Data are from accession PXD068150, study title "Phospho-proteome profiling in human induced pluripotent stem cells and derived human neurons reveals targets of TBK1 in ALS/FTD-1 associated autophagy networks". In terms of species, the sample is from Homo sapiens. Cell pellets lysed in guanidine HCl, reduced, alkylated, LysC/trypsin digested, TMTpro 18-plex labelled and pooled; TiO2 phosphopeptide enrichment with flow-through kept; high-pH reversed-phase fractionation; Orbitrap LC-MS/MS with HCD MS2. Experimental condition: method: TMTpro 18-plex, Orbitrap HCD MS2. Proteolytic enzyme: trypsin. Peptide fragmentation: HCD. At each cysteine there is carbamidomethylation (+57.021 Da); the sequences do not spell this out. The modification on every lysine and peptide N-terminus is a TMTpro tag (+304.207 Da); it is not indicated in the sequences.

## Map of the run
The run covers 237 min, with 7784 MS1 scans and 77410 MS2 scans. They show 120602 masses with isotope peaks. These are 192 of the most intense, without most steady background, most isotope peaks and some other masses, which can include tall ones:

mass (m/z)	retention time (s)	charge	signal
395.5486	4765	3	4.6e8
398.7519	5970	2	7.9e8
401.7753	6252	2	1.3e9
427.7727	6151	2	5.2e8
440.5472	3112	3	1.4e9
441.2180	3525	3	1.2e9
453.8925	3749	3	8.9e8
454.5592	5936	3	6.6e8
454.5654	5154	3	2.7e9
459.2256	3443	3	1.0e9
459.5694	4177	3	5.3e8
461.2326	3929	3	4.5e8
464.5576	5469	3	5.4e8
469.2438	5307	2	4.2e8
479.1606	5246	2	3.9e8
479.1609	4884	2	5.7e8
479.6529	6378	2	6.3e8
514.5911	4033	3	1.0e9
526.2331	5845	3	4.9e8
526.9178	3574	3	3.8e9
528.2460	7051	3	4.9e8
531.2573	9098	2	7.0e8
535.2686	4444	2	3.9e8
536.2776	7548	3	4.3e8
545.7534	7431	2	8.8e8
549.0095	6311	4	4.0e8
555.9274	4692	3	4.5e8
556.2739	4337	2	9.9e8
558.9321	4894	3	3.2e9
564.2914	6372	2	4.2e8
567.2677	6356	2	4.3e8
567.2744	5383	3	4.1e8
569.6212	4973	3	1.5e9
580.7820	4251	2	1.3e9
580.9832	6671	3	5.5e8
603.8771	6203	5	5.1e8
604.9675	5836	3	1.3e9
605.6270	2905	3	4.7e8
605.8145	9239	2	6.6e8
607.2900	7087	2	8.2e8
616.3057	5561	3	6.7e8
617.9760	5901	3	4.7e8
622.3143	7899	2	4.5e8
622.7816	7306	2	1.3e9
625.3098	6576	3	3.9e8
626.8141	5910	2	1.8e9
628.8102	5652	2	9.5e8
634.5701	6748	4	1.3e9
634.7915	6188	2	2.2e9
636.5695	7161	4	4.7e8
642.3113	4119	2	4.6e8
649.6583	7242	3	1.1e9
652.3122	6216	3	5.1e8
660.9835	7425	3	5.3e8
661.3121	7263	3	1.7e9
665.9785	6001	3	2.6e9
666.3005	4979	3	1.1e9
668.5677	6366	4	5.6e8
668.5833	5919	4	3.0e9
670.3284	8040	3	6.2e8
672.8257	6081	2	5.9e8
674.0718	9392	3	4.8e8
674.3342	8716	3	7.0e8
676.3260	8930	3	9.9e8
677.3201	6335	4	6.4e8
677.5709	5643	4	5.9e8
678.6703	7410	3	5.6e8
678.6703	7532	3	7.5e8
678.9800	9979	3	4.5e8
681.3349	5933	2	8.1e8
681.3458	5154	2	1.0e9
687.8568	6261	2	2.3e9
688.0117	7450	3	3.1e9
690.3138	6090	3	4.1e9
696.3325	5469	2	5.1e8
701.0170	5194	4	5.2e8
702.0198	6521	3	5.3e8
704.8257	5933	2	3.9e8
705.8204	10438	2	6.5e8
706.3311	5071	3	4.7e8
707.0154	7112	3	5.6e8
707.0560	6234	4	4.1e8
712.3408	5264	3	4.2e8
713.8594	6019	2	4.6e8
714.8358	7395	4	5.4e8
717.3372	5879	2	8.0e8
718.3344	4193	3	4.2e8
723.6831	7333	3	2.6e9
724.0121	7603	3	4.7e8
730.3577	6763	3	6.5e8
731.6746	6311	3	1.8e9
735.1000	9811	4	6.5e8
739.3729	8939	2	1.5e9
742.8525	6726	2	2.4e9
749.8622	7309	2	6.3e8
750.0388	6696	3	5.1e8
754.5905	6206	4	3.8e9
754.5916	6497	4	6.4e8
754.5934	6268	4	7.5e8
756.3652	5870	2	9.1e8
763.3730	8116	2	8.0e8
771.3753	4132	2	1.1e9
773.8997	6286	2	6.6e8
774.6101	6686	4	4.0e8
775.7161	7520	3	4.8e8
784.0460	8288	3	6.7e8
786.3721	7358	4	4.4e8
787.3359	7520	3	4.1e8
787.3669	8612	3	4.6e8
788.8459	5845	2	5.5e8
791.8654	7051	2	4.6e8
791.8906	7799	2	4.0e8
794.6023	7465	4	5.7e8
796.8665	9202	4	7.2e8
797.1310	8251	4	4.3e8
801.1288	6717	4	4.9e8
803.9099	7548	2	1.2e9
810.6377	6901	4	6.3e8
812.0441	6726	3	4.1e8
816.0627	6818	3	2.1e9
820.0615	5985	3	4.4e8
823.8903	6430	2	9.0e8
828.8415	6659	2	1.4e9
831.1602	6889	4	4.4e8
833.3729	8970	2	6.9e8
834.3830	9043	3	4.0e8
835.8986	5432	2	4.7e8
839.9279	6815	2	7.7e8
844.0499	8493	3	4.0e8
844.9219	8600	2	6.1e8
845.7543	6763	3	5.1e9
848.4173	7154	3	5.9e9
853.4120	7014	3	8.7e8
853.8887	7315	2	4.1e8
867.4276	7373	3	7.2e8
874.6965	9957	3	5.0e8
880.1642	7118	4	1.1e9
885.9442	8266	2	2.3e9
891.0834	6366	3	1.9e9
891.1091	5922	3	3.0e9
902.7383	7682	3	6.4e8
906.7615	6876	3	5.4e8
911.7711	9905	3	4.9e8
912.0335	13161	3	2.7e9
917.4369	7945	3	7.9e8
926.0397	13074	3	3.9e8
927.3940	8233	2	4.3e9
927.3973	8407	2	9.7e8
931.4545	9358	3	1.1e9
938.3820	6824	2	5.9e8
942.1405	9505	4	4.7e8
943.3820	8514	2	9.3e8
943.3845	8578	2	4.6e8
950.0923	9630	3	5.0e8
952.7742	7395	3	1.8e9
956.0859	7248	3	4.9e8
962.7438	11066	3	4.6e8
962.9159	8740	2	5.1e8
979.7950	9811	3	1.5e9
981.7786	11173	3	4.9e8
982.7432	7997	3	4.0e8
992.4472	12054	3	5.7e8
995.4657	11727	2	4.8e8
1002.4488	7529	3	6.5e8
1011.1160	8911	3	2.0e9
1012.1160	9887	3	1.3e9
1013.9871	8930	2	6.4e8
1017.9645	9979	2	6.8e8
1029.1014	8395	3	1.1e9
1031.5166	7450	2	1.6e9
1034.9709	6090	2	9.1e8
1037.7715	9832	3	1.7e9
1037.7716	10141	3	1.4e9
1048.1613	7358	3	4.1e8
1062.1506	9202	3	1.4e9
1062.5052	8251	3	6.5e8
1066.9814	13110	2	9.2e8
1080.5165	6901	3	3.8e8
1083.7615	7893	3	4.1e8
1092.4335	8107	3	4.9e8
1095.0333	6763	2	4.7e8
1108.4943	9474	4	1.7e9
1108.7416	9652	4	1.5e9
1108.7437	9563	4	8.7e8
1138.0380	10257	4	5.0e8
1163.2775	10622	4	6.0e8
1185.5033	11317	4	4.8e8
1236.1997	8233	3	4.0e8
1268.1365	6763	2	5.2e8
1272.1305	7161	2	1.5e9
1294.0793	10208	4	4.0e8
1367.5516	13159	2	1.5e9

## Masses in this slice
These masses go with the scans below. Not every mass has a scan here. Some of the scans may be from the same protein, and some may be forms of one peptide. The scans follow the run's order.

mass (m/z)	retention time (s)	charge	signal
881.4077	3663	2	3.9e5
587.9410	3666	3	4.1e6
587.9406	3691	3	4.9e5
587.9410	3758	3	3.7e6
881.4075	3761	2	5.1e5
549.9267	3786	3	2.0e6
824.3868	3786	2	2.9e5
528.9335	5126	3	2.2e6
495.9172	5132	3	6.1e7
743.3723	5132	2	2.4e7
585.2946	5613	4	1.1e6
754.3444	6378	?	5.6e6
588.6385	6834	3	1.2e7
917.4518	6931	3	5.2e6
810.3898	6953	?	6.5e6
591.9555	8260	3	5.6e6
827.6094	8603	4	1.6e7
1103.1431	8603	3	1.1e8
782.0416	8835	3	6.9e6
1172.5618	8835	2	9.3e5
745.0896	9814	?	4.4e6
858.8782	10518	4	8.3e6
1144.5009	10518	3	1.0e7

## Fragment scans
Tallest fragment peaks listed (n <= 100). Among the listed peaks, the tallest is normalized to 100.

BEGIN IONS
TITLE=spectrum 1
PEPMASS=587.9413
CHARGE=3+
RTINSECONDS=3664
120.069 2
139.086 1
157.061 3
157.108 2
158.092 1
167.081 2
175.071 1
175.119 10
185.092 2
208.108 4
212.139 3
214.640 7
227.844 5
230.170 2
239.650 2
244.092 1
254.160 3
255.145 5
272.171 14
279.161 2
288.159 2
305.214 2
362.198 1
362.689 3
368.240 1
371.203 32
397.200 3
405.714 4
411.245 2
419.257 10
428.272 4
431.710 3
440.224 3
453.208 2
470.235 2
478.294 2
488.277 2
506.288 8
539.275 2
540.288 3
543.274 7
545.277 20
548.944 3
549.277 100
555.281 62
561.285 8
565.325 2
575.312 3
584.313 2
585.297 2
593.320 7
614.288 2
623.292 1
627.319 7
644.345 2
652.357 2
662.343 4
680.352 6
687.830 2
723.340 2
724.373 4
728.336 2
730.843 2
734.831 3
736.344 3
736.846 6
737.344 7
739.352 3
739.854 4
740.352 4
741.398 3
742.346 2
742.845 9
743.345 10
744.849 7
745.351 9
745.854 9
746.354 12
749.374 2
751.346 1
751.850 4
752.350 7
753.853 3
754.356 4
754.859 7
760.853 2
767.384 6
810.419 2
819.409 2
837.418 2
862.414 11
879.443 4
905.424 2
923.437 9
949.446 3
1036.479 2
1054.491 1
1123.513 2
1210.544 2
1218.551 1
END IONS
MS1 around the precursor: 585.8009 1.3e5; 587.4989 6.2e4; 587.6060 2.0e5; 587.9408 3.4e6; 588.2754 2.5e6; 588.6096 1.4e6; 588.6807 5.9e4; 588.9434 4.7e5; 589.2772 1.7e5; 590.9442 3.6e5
Potential peptides: {"NSSSSSS[Phospho]PSERPR": "very high"}
Ions assigned: 175.119 is y1 | 272.171 is y2 | 428.272 is y3 | 214.640 is y3(2+) | 279.161 is y4(2+) | 644.345 is y5 | 741.398 is y6 | 371.203 is y6(2+) | 419.257 is b1 | 506.288 is b2 | 593.320 is b3 | 680.352 is b4 | 767.384 is b5 | 157.108 is y1-H2O | 158.092 is y1-NH3 | 254.160 is y2-H2O | 255.145 is y2-NH3 | 411.245 is y3-NH3 | 540.288 is y4-NH3 | 627.319 is y5-NH3 | 724.373 is y6-NH3 | 362.198 is y6-H2O(2+) | 362.689 is y6-NH3(2+) | 810.419 is y7-H3PO4 | 405.714 is y7-H3PO4(2+) | 623.292 is y12-H3PO4(2+) | 488.277 is b2-H2O | 575.312 is b3-H2O | 662.343 is b4-H2O | 749.374 is b5-H2O | 923.437 is b7-H3PO4 | 478.294 is a2 | 565.325 is a3 | 652.357 is a4 | 555.281 is precursor-H3PO4(3+) | 157.061 is int. SS-H2O | 167.081 is int. PS-H2O | 175.071 is int. SS | 185.092 is int. PS | 470.235 is int. PSER | 305.214 is cleaved tag

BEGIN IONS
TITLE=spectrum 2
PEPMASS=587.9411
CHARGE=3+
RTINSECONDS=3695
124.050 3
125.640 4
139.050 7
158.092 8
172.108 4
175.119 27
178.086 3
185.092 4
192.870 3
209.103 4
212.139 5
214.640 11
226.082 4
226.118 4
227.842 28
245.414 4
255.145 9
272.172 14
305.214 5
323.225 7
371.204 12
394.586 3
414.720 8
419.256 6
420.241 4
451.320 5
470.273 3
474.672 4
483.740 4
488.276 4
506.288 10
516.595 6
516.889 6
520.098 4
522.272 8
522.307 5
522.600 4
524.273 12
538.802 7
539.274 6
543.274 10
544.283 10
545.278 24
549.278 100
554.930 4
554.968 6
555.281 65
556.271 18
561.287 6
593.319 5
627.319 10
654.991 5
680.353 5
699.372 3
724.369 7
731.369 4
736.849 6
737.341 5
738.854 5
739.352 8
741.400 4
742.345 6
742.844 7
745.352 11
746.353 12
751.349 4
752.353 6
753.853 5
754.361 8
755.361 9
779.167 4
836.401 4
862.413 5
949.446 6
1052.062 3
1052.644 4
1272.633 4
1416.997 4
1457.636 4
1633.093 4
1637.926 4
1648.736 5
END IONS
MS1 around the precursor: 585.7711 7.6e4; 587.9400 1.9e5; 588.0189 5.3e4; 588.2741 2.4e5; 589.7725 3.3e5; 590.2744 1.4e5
Potential peptides: {"NSSSSS[Phospho]SPSERPR": "low", "NSSSS[Phospho]SSPSERPR": "very low", "NSSSSSS[Phospho]PSERPR": "very low"}
Ions assigned, assuming the first: 175.119 is y1 | 272.172 is y2 | 214.640 is y3(2+) | 741.400 is y6 | 371.204 is y6(2+) | 414.720 is y7(2+) | 419.256 is b1 | 506.288 is b2 | 593.319 is b3 | 680.353 is b4 | 158.092 is y1-NH3 | 255.145 is y2-NH3 | 627.319 is y5-NH3 | 724.369 is y6-NH3 | 488.276 is b2-H2O | 836.401 is b6-H3PO4 | 555.281 is precursor-H3PO4(3+) | 305.214 is cleaved tag

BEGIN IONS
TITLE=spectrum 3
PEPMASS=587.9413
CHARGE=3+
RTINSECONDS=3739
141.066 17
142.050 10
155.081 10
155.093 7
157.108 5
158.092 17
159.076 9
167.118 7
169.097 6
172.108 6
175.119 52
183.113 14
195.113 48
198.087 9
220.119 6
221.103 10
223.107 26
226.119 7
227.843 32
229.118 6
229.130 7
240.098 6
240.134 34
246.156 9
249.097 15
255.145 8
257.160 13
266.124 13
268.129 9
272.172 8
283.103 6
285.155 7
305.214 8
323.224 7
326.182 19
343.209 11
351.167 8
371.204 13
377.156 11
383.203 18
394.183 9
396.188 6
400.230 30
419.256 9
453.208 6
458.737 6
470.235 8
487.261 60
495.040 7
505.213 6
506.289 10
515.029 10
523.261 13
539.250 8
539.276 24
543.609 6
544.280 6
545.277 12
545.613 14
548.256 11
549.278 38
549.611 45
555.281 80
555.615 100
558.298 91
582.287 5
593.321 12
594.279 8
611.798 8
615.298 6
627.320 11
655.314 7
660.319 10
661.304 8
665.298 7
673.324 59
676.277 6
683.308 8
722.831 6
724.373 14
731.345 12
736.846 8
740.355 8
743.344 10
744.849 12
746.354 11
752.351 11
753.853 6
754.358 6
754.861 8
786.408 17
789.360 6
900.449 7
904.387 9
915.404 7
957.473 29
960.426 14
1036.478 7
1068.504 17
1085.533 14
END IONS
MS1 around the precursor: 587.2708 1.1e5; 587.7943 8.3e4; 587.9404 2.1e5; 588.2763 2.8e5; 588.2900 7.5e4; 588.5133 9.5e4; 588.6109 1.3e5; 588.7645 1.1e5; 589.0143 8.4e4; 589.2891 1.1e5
Potential peptides: {"NSSSSSS[Phospho]PSERPR": "very low", "NSSS[Phospho]SSSPSERPR": "very low", "NSSSS[Phospho]SSPSERPR": "very low", "NSSSSS[Phospho]SPSERPR": "very low"}
Ions assigned, assuming the first: 175.119 is y1 | 272.172 is y2 | 371.204 is y6(2+) | 419.256 is b1 | 506.289 is b2 | 593.321 is b3 | 157.108 is y1-H2O | 158.092 is y1-NH3 | 255.145 is y2-NH3 | 627.320 is y5-NH3 | 724.373 is y6-NH3 | 555.281 is precursor-H3PO4(3+) | 305.214 is cleaved tag | 555.615 is precursor-H3PO4(3+) iso1

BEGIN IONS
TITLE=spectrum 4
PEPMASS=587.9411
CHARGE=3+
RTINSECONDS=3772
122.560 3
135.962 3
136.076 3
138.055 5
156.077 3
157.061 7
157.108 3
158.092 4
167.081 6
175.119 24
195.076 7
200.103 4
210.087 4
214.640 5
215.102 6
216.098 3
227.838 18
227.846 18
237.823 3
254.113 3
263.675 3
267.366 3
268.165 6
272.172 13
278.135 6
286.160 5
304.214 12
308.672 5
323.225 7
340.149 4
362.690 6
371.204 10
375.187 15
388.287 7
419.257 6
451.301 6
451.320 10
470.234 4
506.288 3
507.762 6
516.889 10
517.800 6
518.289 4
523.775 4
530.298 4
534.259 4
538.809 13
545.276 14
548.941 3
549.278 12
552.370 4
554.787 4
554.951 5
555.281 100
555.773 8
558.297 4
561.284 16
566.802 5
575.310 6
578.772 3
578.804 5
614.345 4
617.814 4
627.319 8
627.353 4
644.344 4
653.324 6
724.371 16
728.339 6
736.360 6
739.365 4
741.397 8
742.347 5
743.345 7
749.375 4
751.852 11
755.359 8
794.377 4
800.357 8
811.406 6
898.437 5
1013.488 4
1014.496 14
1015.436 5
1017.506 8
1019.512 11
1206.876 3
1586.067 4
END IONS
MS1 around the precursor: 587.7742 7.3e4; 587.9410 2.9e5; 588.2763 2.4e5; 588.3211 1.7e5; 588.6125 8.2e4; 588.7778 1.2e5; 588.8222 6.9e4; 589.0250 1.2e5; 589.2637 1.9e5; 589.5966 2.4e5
The same precursor as scan 1, but 2 min later. A modification may sit on another residue here, which would move the fragments between the two sites. Recurring here: scan 1's b1, b2, y1, y2, y3(2+), y5, y6 and y6(2+).
Potential peptides: {"NSS[Phospho]SSSSPSERPR": "high"}
Ions assigned: 175.119 is y1 | 272.172 is y2 | 214.640 is y3(2+) | 644.344 is y5 | 741.397 is y6 | 371.204 is y6(2+) | 419.257 is b1 | 506.288 is b2 | 157.108 is y1-H2O | 158.092 is y1-NH3 | 627.319 is y5-NH3 | 724.371 is y6-NH3 | 362.690 is y6-NH3(2+) | 811.406 is y7-NH3 | 898.437 is y8-NH3 | 575.310 is b3-H3PO4 | 749.375 is b5-H3PO4 | 555.281 is precursor-H3PO4(3+) | 470.234 is int. PSER

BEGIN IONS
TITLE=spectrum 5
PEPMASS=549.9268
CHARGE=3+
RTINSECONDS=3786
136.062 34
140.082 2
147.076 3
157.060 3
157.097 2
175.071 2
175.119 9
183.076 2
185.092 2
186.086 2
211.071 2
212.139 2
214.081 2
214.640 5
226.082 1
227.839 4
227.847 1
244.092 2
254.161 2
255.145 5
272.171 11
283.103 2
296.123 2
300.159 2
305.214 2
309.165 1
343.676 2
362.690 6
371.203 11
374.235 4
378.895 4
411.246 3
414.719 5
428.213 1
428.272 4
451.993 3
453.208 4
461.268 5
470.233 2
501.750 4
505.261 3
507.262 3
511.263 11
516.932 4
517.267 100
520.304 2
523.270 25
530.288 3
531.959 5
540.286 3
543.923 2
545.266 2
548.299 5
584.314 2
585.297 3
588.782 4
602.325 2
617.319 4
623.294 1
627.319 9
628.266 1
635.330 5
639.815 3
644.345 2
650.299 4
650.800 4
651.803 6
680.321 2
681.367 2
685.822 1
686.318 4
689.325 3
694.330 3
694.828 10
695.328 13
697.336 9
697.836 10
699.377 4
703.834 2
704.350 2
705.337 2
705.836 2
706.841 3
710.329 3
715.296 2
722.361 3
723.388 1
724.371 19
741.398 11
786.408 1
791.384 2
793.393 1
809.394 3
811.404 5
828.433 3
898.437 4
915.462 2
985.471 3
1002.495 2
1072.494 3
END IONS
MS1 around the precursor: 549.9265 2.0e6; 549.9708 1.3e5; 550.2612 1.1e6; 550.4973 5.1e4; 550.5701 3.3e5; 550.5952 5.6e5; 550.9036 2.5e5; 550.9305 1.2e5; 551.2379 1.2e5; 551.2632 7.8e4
Compared with scan 4, this peptide measures about 114.04 Da lighter. Recurring here: scan 4's y1, y2, y3(2+), y5, y6 and y6(2+).
Potential peptides: {"S[Phospho]SSSSSPSERPR": "high", "SS[Phospho]SSSSPSERPR": "very low"}
Ions assigned, assuming the first: 175.119 is y1 | 272.171 is y2 | 428.272 is y3 | 214.640 is y3(2+) | 644.345 is y5 | 741.398 is y6 | 371.203 is y6(2+) | 828.433 is y7 | 414.719 is y7(2+) | 915.462 is y8 | 1002.495 is y9 | 501.750 is y9(2+) | 545.266 is y10(2+) | 588.782 is y11(2+) | 254.161 is y2-H2O | 255.145 is y2-NH3 | 411.246 is y3-NH3 | 540.286 is y4-NH3 | 627.319 is y5-NH3 | 723.388 is y6-H2O | 724.371 is y6-NH3 | 362.690 is y6-NH3(2+) | 811.404 is y7-NH3 | 898.437 is y8-NH3 | 985.471 is y9-NH3 | 1072.494 is y10-NH3 | 461.268 is b2-H3PO4 | 548.299 is b3-H3PO4 | 628.266 is b3-H2O | 635.330 is b4-H3PO4 | 715.296 is b4-H2O | 722.361 is b5-H3PO4 | 809.394 is b6-H3PO4 | 639.815 is b10-H3PO4(2+) | 517.267 is precursor-H3PO4(3+) | 543.923 is precursor-H2O(3+) | 147.076 is int. SS-CO | 157.060 is int. SS-H2O | 157.097 is int. SP-CO | 175.071 is int. SS | 185.092 is int. SP | 470.233 is int. PSER | 305.214 is cleaved tag

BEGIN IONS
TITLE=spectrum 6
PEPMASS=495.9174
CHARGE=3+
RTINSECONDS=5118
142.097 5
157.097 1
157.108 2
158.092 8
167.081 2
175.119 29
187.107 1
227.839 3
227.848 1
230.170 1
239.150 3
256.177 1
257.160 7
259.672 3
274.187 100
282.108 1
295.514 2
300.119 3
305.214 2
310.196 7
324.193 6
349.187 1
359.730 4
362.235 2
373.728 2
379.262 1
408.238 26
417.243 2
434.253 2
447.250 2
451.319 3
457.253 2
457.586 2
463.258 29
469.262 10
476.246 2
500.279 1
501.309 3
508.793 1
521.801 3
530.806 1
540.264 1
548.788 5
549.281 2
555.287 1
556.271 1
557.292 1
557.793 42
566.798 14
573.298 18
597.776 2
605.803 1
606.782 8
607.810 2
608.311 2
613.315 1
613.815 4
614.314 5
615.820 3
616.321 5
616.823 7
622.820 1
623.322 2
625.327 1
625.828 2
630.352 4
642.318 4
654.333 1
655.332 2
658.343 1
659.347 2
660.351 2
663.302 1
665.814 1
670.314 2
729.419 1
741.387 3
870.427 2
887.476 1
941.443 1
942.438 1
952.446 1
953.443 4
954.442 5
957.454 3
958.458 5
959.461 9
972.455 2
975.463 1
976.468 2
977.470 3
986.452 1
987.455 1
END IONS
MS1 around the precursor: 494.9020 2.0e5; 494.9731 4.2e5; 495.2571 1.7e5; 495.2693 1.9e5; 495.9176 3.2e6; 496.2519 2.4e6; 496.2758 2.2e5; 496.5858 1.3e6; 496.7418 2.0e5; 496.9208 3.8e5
Potential peptides: {"GREVS[Phospho]PSDVR": "very high"}
Ions assigned: 175.119 is y1 | 274.187 is y2 | 476.246 is y4 | 573.298 is y5 | 362.235 is b1 | 259.672 is b2(2+) | 324.193 is b3(2+) | 373.728 is b4(2+) | 606.782 is b8(2+) | 157.108 is y1-H2O | 158.092 is y1-NH3 | 256.177 is y2-H2O | 257.160 is y2-NH3 | 555.287 is y5-H2O | 556.271 is y5-NH3 | 642.318 is y6-H3PO4 | 741.387 is y7-H3PO4 | 870.427 is y8-H3PO4 | 501.309 is b2-NH3 | 630.352 is b3-NH3 | 729.419 is b4-NH3 | 408.238 is b5-H3PO4(2+) | 500.279 is b7-H3PO4(2+) | 540.264 is b7-H2O(2+) | 557.793 is b8-H3PO4(2+) | 597.776 is b8-H2O(2+) | 463.258 is precursor-H3PO4(3+) | 282.108 is int. PSD-H2O | 300.119 is int. PSD | 305.214 is cleaved tag

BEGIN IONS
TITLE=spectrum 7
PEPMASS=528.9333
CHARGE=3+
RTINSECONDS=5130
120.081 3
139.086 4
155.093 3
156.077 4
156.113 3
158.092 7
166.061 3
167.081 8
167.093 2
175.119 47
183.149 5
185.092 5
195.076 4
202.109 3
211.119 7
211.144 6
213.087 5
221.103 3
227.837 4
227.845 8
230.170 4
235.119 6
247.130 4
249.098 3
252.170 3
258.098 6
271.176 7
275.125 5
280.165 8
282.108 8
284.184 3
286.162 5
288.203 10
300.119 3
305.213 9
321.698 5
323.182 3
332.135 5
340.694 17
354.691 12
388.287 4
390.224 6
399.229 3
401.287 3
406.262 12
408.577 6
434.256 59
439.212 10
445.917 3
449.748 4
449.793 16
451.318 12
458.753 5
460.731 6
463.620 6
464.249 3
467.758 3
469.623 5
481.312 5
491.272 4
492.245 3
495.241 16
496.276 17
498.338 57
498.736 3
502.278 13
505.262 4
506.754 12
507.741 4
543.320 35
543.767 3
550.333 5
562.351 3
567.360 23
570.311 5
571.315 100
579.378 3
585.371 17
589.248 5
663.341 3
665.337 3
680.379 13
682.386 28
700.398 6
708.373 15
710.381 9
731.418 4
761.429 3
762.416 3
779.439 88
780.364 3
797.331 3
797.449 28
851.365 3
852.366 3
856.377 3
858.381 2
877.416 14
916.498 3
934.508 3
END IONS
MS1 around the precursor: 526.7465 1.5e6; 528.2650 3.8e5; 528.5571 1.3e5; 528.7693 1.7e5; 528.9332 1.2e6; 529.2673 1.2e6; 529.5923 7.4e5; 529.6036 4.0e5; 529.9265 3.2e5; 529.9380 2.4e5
Potential peptides: {"EHHPDS[Phospho]PLLR": "very high"}
Ions assigned: 175.119 is y1 | 288.203 is y2 | 401.287 is y3 | 498.338 is y4 | 665.337 is y5 | 780.364 is y6 | 877.416 is y7 | 439.212 is y7(2+) | 507.741 is y8(2+) | 434.256 is b1 | 571.315 is b2 | 286.162 is b2(2+) | 708.373 is b3 | 354.691 is b3(2+) | 460.731 is b5(2+) | 158.092 is y1-NH3 | 271.176 is y2-NH3 | 481.312 is y4-NH3 | 567.360 is y5-H3PO4 | 284.184 is y5-H3PO4(2+) | 682.386 is y6-H3PO4 | 779.439 is y7-H3PO4 | 390.224 is y7-H3PO4(2+) | 916.498 is y8-H3PO4 | 458.753 is y8-H3PO4(2+) | 498.736 is y8-H2O(2+) | 495.241 is b6-H3PO4(2+) | 543.767 is b7-H3PO4(2+) | 406.262 is a1 | 543.320 is a2 | 680.379 is a3 | 496.276 is precursor-H3PO4(3+) | 183.149 is int. PL-CO | 185.092 is int. PD-CO | 211.144 is int. PL | 213.087 is int. PD | 235.119 is int. HP | 247.130 is int. HH-CO | 275.125 is int. HH | 305.213 is cleaved tag

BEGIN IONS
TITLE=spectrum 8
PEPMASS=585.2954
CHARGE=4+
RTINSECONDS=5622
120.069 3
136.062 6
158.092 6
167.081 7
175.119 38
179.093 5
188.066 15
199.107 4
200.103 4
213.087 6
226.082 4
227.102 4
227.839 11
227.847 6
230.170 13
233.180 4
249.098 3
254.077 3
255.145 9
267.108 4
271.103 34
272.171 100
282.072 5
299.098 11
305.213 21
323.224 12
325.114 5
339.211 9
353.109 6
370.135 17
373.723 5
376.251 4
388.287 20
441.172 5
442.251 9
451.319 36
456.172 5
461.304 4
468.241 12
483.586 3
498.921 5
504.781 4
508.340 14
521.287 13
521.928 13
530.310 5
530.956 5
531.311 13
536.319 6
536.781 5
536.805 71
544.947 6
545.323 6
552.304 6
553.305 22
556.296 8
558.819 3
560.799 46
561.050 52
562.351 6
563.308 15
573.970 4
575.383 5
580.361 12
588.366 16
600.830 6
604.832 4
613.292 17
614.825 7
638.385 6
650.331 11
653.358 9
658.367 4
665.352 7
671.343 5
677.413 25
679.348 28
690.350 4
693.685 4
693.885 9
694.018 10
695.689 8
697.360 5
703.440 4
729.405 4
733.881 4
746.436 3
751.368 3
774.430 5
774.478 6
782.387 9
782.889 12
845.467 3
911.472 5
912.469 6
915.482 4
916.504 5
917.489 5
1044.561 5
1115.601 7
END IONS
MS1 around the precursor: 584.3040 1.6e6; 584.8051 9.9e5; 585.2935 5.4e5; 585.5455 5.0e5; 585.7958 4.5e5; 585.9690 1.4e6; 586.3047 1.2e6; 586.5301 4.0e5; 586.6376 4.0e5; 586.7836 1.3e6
Potential peptides: {"TDEERPPVEHS[Phospho]PEK": "very high"}
Ions assigned: 451.319 is y1 | 580.361 is y2 | 677.413 is y3 | 339.211 is y3(2+) | 521.287 is b2 | 650.331 is b3 | 468.241 is b5(2+) | 614.825 is b8(2+) | 679.348 is b9(2+) | 498.921 is b10(3+) | 562.351 is y2-H2O | 746.436 is y4-H3PO4 | 373.723 is y4-H3PO4(2+) | 442.251 is y5-H3PO4(2+) | 604.832 is y8-H3PO4(2+) | 653.358 is y9-H3PO4(2+) | 782.387 is b11-H3PO4(2+) | 560.799 is precursor-H3PO4(4+) | 305.213 is cleaved tag | 561.050 is precursor-H3PO4(4+) iso1 | 782.889 is b11-H3PO4(2+) iso1

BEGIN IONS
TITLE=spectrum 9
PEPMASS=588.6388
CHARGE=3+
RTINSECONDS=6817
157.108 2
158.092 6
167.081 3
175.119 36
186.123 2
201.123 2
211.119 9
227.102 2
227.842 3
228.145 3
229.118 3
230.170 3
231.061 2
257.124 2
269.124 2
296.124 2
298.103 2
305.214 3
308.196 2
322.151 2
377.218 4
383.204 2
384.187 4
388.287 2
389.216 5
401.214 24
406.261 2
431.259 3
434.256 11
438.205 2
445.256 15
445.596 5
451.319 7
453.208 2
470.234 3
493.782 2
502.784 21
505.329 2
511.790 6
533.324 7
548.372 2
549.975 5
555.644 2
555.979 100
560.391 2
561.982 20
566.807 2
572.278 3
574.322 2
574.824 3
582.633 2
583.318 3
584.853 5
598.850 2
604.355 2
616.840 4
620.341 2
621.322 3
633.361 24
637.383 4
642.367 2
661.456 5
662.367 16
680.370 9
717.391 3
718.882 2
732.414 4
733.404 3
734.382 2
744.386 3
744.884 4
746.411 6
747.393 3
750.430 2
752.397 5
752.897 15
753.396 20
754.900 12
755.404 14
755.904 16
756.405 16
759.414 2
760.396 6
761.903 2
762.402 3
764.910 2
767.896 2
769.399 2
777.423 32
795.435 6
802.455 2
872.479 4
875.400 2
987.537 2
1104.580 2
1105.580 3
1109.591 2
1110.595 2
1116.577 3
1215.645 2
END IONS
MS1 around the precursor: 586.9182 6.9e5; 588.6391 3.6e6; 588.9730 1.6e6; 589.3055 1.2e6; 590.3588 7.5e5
Potential peptides: {"EVEARPPLS[Phospho]PER": "very high"}
Ions assigned: 175.119 is y1 | 401.214 is y3 | 875.400 is y7 | 438.205 is y7(2+) | 434.256 is b1 | 533.324 is b2 | 662.367 is b3 | 733.404 is b4 | 445.256 is b5(2+) | 493.782 is b6(2+) | 598.850 is b8(2+) | 157.108 is y1-H2O | 158.092 is y1-NH3 | 383.204 is y3-H2O | 384.187 is y3-NH3 | 470.234 is y4-H3PO4 | 583.318 is y5-H3PO4 | 680.370 is y6-H3PO4 | 777.423 is y7-H3PO4 | 389.216 is y7-H3PO4(2+) | 502.784 is y9-H3PO4(2+) | 616.840 is y11-H3PO4(2+) | 872.479 is b5-NH3 | 633.361 is b9-H3PO4(2+) | 746.411 is b11-H3PO4(2+) | 406.261 is a1 | 505.329 is a2 | 555.979 is precursor-H3PO4(3+) | 582.633 is precursor-H2O(3+) | 201.123 is int. VE-CO | 227.102 is int. PE | 228.145 is int. AR | 229.118 is int. VE | 308.196 is int. PPL | 305.214 is cleaved tag

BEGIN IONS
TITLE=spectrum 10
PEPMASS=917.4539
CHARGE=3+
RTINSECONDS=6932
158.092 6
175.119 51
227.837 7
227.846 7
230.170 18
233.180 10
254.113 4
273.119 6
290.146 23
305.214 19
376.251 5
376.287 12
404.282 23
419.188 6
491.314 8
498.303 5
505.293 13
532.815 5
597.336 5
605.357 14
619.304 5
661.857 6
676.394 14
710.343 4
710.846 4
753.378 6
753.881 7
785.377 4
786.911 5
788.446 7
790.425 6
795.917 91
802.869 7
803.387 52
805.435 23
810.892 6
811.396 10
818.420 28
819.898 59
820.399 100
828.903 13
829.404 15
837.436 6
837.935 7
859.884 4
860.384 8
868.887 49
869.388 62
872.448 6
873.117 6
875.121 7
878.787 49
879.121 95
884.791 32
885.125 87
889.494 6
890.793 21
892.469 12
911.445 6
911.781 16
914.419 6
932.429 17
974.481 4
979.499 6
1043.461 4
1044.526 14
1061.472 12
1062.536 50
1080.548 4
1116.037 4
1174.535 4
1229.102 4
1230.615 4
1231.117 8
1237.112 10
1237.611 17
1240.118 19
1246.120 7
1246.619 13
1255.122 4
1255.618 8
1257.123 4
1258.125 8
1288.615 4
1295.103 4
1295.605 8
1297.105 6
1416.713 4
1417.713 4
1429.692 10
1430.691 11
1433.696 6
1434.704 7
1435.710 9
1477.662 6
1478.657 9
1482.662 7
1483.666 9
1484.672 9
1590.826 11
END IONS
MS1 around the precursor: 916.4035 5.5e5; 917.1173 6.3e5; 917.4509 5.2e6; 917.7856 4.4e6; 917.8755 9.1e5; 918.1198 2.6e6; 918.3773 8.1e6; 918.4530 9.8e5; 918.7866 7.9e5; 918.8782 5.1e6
Potential peptides: {"VSNAESST[Phospho]PKEEPSSIEDR": "very high"}
Ions assigned: 175.119 is y1 | 290.146 is y2 | 419.188 is y3 | 619.304 is y5 | 803.387 is y7 | 932.429 is y8 | 1061.472 is y9 | 1590.826 is y11 | 795.917 is y11(2+) | 404.282 is b1 | 491.314 is b2 | 605.357 is b3 | 676.394 is b4 | 805.435 is b5 | 892.469 is b6 | 979.499 is b7 | 974.481 is b12(2+) | 1288.615 is b18(2+) | 158.092 is y1-NH3 | 273.119 is y2-NH3 | 785.377 is y7-H2O | 914.419 is y8-H2O | 1043.461 is y9-H2O | 786.911 is y11-H2O(2+) | 837.436 is y12-H3PO4(2+) | 1062.536 is b8-H3PO4 | 376.287 is a1 | 884.791 is precursor-H3PO4(3+) | 911.445 is precursor-H2O(3+) | 911.781 is precursor-NH3(3+) | 788.446 is int. PKEE | 305.214 is cleaved tag | 837.935 is y12-H3PO4(2+) iso1 | 885.125 is precursor-H3PO4(3+) iso1

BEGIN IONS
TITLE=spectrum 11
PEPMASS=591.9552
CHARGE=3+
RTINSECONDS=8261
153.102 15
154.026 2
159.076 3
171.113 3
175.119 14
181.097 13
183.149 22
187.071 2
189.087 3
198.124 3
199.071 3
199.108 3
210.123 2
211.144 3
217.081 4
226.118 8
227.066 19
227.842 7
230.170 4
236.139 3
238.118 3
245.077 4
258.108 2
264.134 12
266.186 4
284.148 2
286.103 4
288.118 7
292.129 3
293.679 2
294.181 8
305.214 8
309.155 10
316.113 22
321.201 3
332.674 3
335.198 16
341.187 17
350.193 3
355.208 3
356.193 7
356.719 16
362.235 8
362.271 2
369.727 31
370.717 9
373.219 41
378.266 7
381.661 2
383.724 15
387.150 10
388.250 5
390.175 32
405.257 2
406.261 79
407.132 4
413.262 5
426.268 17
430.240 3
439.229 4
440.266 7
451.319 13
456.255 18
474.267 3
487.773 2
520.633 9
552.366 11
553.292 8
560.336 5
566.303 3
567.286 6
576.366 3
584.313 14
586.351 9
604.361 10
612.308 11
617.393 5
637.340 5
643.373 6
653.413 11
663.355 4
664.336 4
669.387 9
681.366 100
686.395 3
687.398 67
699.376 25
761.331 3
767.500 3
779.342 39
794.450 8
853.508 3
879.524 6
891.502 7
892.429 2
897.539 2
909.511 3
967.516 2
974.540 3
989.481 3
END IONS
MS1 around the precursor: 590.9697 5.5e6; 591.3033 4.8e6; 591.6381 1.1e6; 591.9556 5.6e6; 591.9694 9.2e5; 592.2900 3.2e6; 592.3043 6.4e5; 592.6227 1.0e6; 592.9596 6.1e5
Potential peptides: {"TPTT[Phospho]PLPQT[Phospho]PTR": "high"}
Ions assigned: 175.119 is y1 | 373.219 is y3 | 779.342 is y6 | 390.175 is y6(2+) | 892.429 is y7 | 989.481 is y8 | 406.261 is b1 | 604.361 is b3 | 355.208 is y3-H2O | 356.193 is y3-NH3 | 456.255 is y4-H3PO4 | 584.313 is y5-H3PO4 | 681.366 is y6-H3PO4 | 761.331 is y6-H2O | 341.187 is y6-H3PO4(2+) | 381.661 is y6-NH3(2+) | 794.450 is y7-H3PO4 | 891.502 is y8-H3PO4 | 586.351 is b3-H2O | 687.398 is b4-H3PO4 | 897.539 is b6-H3PO4 | 378.266 is a1 | 576.366 is a3 | 171.113 is int. PT-CO | 181.097 is int. PT-H2O | 183.149 is int. PL-CO | 198.124 is int. PQ-CO | 199.108 is int. PT | 211.144 is int. PL | 226.118 is int. PQ | 407.132 is int. PQT[Phospho] | 305.214 is cleaved tag

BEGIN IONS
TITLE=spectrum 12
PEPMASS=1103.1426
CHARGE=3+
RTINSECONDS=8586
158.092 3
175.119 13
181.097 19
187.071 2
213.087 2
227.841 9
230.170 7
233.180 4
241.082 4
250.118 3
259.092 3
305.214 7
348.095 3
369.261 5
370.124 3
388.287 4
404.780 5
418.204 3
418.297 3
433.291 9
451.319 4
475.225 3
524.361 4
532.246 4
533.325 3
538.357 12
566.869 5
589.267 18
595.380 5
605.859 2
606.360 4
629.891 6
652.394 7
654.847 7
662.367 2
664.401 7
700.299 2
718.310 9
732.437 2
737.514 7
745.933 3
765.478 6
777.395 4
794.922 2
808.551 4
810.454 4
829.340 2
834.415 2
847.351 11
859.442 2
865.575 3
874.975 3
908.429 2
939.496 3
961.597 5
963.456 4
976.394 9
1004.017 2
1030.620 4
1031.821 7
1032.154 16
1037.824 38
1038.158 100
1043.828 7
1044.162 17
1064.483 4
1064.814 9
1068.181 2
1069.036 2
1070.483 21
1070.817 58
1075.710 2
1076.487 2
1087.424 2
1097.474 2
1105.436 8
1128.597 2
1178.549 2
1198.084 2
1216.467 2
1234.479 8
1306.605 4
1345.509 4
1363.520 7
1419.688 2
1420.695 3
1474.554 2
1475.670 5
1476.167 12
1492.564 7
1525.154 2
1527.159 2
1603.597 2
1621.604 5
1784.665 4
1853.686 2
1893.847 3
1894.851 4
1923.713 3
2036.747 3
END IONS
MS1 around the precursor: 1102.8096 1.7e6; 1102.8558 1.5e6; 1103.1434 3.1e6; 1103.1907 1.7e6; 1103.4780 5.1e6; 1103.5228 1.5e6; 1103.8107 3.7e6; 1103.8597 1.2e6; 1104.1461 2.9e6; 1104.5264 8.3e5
Potential peptides: {"KAGPLGGS[Phospho]S[Phospho]YEEEEEEEEGGGGGER": "very high"}
Ions assigned: 175.119 is y1 | 181.097 is y3(2+) | 418.204 is y4 | 475.225 is y5 | 532.246 is y6 | 589.267 is y7 | 718.310 is y8 | 847.351 is y9 | 976.394 is y10 | 1105.436 is y11 | 1234.479 is y12 | 1363.520 is y13 | 1492.564 is y14 | 1621.604 is y15 | 1784.665 is y16 | 737.514 is b1 | 369.261 is b1(2+) | 808.551 is b2 | 404.780 is b2(2+) | 865.575 is b3 | 433.291 is b3(2+) | 1075.710 is b5 | 538.357 is b5(2+) | 566.869 is b6(2+) | 595.380 is b7(2+) | 908.429 is b11(2+) | 158.092 is y1-NH3 | 700.299 is y8-H2O | 829.340 is y9-H2O | 1087.424 is y11-H2O | 1216.467 is y12-H2O | 1345.509 is y13-H2O | 1474.554 is y14-H2O | 1603.597 is y15-H2O | 1853.686 is y17-H3PO4 | 629.891 is b8-H3PO4(2+) | 794.922 is b10-H3PO4(2+) | 859.442 is b11-H3PO4(2+) | 1070.483 is precursor-H3PO4(3+) | 1097.474 is precursor-NH3(3+) | 305.214 is cleaved tag | 1070.817 is precursor-H3PO4(3+) iso1

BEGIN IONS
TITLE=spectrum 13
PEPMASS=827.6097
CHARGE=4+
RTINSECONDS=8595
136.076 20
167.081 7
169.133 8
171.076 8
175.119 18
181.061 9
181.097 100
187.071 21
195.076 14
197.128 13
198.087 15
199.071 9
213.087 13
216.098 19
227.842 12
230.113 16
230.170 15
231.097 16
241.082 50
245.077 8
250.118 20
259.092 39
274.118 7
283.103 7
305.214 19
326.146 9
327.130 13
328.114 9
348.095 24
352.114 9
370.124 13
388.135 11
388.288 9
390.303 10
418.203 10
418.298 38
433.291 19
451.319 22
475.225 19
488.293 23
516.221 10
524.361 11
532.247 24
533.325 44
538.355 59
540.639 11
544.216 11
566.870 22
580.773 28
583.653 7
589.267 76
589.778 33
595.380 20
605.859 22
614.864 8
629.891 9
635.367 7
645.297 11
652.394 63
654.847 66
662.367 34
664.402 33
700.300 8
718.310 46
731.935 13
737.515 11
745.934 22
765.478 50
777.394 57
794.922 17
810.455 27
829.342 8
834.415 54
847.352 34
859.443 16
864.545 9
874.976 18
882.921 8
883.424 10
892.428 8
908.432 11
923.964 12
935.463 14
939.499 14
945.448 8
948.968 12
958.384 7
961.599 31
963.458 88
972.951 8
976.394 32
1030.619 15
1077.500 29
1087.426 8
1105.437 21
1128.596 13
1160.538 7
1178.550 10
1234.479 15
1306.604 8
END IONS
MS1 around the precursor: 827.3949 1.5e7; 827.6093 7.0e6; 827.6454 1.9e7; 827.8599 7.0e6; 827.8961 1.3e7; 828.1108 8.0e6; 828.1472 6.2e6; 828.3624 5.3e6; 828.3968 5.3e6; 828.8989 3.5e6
Same neutral mass as scan 12, in a different charge state and at about the same time. Recurring here: that scan's y5, y6, y7, y8, y9, y10, y11 and y12.
Potential peptides: {"KAGPLGGS[Phospho]S[Phospho]YEEEEEEEEGGGGGER": "high", "KAGPLGGS[Phospho]SY[Phospho]EEEEEEEEGGGGGER": "very low"}
Ions assigned, assuming the first: 175.119 is y1 | 181.097 is y3(2+) | 418.203 is y4 | 475.225 is y5 | 532.247 is y6 | 589.267 is y7 | 718.310 is y8 | 847.352 is y9 | 976.394 is y10 | 1105.437 is y11 | 1234.479 is y12 | 737.515 is b1 | 433.291 is b3(2+) | 538.355 is b5(2+) | 566.870 is b6(2+) | 595.380 is b7(2+) | 908.432 is b11(2+) | 972.951 is b12(2+) | 700.300 is y8-H2O | 829.342 is y9-H2O | 958.384 is y10-H2O | 1087.426 is y11-H2O | 544.216 is y11-H2O(2+) | 629.891 is b8-H3PO4(2+) | 794.922 is b10-H3PO4(2+) | 859.443 is b11-H3PO4(2+) | 923.964 is b12-H3PO4(2+) | 370.124 is int. EEE-H2O | 388.135 is int. EEE | 136.076 is imm. Y | 305.214 is cleaved tag

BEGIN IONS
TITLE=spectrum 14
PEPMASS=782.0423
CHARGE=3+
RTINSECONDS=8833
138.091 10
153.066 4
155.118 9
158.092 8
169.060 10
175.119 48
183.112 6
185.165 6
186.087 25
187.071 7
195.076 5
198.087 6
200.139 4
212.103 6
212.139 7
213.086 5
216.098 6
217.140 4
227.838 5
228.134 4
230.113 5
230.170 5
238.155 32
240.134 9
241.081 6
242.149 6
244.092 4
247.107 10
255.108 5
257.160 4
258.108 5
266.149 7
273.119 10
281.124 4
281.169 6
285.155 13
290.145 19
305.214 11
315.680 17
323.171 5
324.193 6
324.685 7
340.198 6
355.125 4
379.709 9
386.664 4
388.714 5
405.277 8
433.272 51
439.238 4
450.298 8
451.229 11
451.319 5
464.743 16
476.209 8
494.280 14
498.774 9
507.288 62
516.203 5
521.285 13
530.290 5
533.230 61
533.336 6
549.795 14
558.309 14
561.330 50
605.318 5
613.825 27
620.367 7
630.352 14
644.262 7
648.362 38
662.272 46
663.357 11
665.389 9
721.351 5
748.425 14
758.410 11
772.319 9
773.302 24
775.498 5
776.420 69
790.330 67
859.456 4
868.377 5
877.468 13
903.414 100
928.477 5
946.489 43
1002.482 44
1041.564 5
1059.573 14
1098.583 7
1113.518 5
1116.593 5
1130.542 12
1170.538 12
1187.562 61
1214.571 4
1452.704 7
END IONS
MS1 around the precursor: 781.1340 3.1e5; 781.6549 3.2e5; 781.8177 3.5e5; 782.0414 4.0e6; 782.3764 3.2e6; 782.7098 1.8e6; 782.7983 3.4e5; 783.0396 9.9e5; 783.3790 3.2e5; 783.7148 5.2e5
Potential peptides: {"QQSQTS[Phospho]IGQVIQEGGEDR": "very high"}
Ions assigned: 175.119 is y1 | 290.145 is y2 | 476.209 is y4 | 533.230 is y5 | 662.272 is y6 | 790.330 is y7 | 903.414 is y8 | 1002.482 is y9 | 1130.542 is y10 | 1187.562 is y11 | 433.272 is b1 | 561.330 is b2 | 648.362 is b3 | 776.420 is b4 | 877.468 is b5 | 1214.571 is b8 | 158.092 is y1-NH3 | 273.119 is y2-NH3 | 516.203 is y5-NH3 | 644.262 is y6-H2O | 772.319 is y7-H2O | 773.302 is y7-NH3 | 386.664 is y7-H2O(2+) | 1113.518 is y10-NH3 | 1170.538 is y11-NH3 | 630.352 is b3-H2O | 758.410 is b4-H2O | 859.456 is b5-H2O | 946.489 is b6-H3PO4 | 1059.573 is b7-H3PO4 | 1116.593 is b8-H3PO4 | 405.277 is a1 | 533.336 is a2 | 620.367 is a3 | 748.425 is a4 | 169.060 is int. EG-H2O | 186.087 is int. GQ | 187.071 is int. EG | 198.087 is int. QS-H2O | 200.139 is int. QV-CO | 212.103 is int. QT-H2O | 216.098 is int. QS | 228.134 is int. QV | 230.113 is int. QT | 242.149 is int. IQ | 244.092 is int. EGG | 258.108 is int. QE | 285.155 is int. GQV | 305.214 is cleaved tag

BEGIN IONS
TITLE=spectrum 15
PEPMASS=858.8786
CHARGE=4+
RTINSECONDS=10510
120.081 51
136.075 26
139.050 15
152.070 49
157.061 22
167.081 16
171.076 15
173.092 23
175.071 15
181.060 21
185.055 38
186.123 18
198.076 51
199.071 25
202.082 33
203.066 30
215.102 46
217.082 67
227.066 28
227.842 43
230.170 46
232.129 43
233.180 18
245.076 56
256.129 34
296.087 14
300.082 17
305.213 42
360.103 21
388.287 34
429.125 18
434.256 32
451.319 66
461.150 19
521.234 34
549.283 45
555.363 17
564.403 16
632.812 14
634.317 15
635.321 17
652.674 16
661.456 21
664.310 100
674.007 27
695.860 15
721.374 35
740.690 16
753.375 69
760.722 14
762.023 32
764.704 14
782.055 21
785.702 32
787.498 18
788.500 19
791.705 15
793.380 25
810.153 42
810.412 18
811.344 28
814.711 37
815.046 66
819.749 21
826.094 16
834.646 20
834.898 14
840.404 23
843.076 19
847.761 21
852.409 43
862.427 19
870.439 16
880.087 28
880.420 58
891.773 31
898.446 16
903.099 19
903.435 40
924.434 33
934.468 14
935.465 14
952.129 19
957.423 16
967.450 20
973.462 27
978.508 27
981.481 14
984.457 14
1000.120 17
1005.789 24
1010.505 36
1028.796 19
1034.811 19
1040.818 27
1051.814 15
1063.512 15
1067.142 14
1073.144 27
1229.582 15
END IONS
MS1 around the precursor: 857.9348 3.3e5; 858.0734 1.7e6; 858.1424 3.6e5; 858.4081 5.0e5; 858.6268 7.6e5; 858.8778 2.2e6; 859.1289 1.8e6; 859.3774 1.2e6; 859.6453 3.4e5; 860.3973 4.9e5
Potential peptides: {"EDDM[Oxidation]FKDFAARS[Phospho]PSAS[Phospho]ITDEDSNV at M+1": "very low", "EDDM[Oxidation]FKDFAARS[Phospho]PS[Phospho]ASITDEDSNV at M+1": "very low", "EDDM[Oxidation]FKDFAARS[Phospho]PSASITDEDS[Phospho]NV at M+1": "very low", "EDDM[Oxidation]FKDFAARS[Phospho]PSASIT[Phospho]DEDSNV at M+1": "very low"}
Ions assigned, assuming the first: 232.129 is y2 | 434.256 is b1 | 549.283 is b2 | 664.310 is b3 | 811.344 is b4 | 695.860 is b6(2+) | 753.375 is b7(2+) | 862.427 is b9(2+) | 791.705 is b15(3+) | 215.102 is y2-NH3 | 1010.505 is b12-H3PO4(2+) | 120.081 is imm. F | 305.213 is cleaved tag

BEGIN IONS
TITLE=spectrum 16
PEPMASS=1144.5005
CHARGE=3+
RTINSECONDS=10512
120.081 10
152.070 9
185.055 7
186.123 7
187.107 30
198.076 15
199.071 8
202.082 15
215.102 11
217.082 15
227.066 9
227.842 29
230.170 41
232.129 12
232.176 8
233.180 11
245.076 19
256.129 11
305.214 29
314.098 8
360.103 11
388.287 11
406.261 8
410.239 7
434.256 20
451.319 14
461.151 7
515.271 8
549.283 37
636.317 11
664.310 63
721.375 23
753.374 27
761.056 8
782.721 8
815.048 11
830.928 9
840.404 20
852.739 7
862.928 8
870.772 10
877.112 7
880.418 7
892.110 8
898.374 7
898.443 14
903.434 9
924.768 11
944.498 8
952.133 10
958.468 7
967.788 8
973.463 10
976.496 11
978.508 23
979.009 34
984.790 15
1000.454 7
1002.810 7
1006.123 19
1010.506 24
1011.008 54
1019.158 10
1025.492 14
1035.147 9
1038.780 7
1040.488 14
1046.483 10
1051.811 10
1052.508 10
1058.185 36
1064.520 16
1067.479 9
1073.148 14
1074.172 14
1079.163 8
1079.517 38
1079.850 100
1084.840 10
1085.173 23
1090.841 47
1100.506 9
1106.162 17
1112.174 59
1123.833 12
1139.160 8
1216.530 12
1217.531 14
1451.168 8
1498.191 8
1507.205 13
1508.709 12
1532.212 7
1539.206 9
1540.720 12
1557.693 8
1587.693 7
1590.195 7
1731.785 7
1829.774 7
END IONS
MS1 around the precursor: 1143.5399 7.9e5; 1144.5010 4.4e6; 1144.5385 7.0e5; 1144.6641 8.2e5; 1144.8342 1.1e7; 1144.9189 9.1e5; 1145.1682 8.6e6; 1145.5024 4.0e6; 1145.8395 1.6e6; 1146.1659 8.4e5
Potential peptides: {"EDDM[Oxidation]FKDFAARS[Phospho]PSAS[Phospho]ITDEDSNV": "very low", "EDDM[Oxidation]FKDFAARS[Phospho]PSASITDEDS[Phospho]NV": "very low", "EDDM[Oxidation]FKDFAARS[Phospho]PS[Phospho]ASITDEDSNV": "very low", "EDDM[Oxidation]FKDFAARS[Phospho]PSASIT[Phospho]DEDSNV": "very low"}
Ions assigned, assuming the first: 232.129 is y2 | 434.256 is b1 | 549.283 is b2 | 664.310 is b3 | 753.374 is b7(2+) | 215.102 is y2-NH3 | 1216.530 is y12-H3PO4 | 1010.506 is b12-H3PO4(2+) | 406.261 is a1 | 636.317 is a3 | 120.081 is imm. F | 305.214 is cleaved tag | 1011.008 is b12-H3PO4(2+) iso1 | 1217.531 is y12-H3PO4 iso1

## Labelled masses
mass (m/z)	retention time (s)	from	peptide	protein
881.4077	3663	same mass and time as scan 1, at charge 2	NSSSSSS[Phospho]PSERPR	EML3
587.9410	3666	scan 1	NSSSSSS[Phospho]PSERPR	EML3
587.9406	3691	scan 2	NSSSSS[Phospho]SPSERPR (site uncertain)	EML3
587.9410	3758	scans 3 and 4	NSS[Phospho]SSSSPSERPR	EML3
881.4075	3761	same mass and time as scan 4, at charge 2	NSS[Phospho]SSSSPSERPR	EML3
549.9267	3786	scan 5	S[Phospho]SSSSSPSERPR (site uncertain)	EML3
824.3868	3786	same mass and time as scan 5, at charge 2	S[Phospho]SSSSSPSERPR (site uncertain)	EML3
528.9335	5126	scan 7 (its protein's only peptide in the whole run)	EHHPDS[Phospho]PLLR	OVOL1 (rests on one peptide)
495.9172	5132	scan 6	GREVS[Phospho]PSDVR	AHCTF1
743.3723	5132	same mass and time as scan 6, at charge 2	GREVS[Phospho]PSDVR	AHCTF1
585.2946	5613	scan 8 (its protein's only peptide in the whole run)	TDEERPPVEHS[Phospho]PEK	TCEAL1 (rests on one peptide)
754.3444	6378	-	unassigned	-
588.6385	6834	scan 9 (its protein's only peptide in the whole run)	EVEARPPLS[Phospho]PER	SETD1B (rests on one peptide)
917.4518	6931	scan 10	VSNAESST[Phospho]PKEEPSSIEDR	FRS2
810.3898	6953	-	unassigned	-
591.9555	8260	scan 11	TPTT[Phospho]PLPQT[Phospho]PTR	FRS2
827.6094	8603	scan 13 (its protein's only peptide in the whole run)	KAGPLGGS[Phospho]S[Phospho]YEEEEEEEEGGGGGER (site uncertain)	NECTIN1 (rests on one peptide)
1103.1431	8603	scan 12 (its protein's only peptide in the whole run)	KAGPLGGS[Phospho]S[Phospho]YEEEEEEEEGGGGGER	NECTIN1 (rests on one peptide)
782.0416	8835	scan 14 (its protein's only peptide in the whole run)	QQSQTS[Phospho]IGQVIQEGGEDR	IFT81 (rests on one peptide)
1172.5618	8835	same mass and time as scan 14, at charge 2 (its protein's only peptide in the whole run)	QQSQTS[Phospho]IGQVIQEGGEDR	IFT81 (rests on one peptide)
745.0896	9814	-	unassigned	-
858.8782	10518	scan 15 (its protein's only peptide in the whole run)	EDDM[Oxidation]FKDFAARS[Phospho]PSAS[Phospho]ITDEDSNV at M+1 (site uncertain)	PPFIBP1 (rests on one peptide)
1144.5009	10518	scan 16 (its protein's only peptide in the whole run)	EDDM[Oxidation]FKDFAARS[Phospho]PSAS[Phospho]ITDEDSNV (site uncertain)	PPFIBP1 (rests on one peptide)

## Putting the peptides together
- Scans 1, 2, 3, 4 and 5: 2 peptides of Echinoderm microtubule-associated protein-like 3 (EML3, Q32P44). These scans cover residues 155-167 of its 896 residues.
- Scans 10 and 11: 2 peptides of Fibroblast growth factor receptor substrate 2 (FRS2, Q8WU20). These scans cover residues 220-238 and 455-466 of its 508 residues.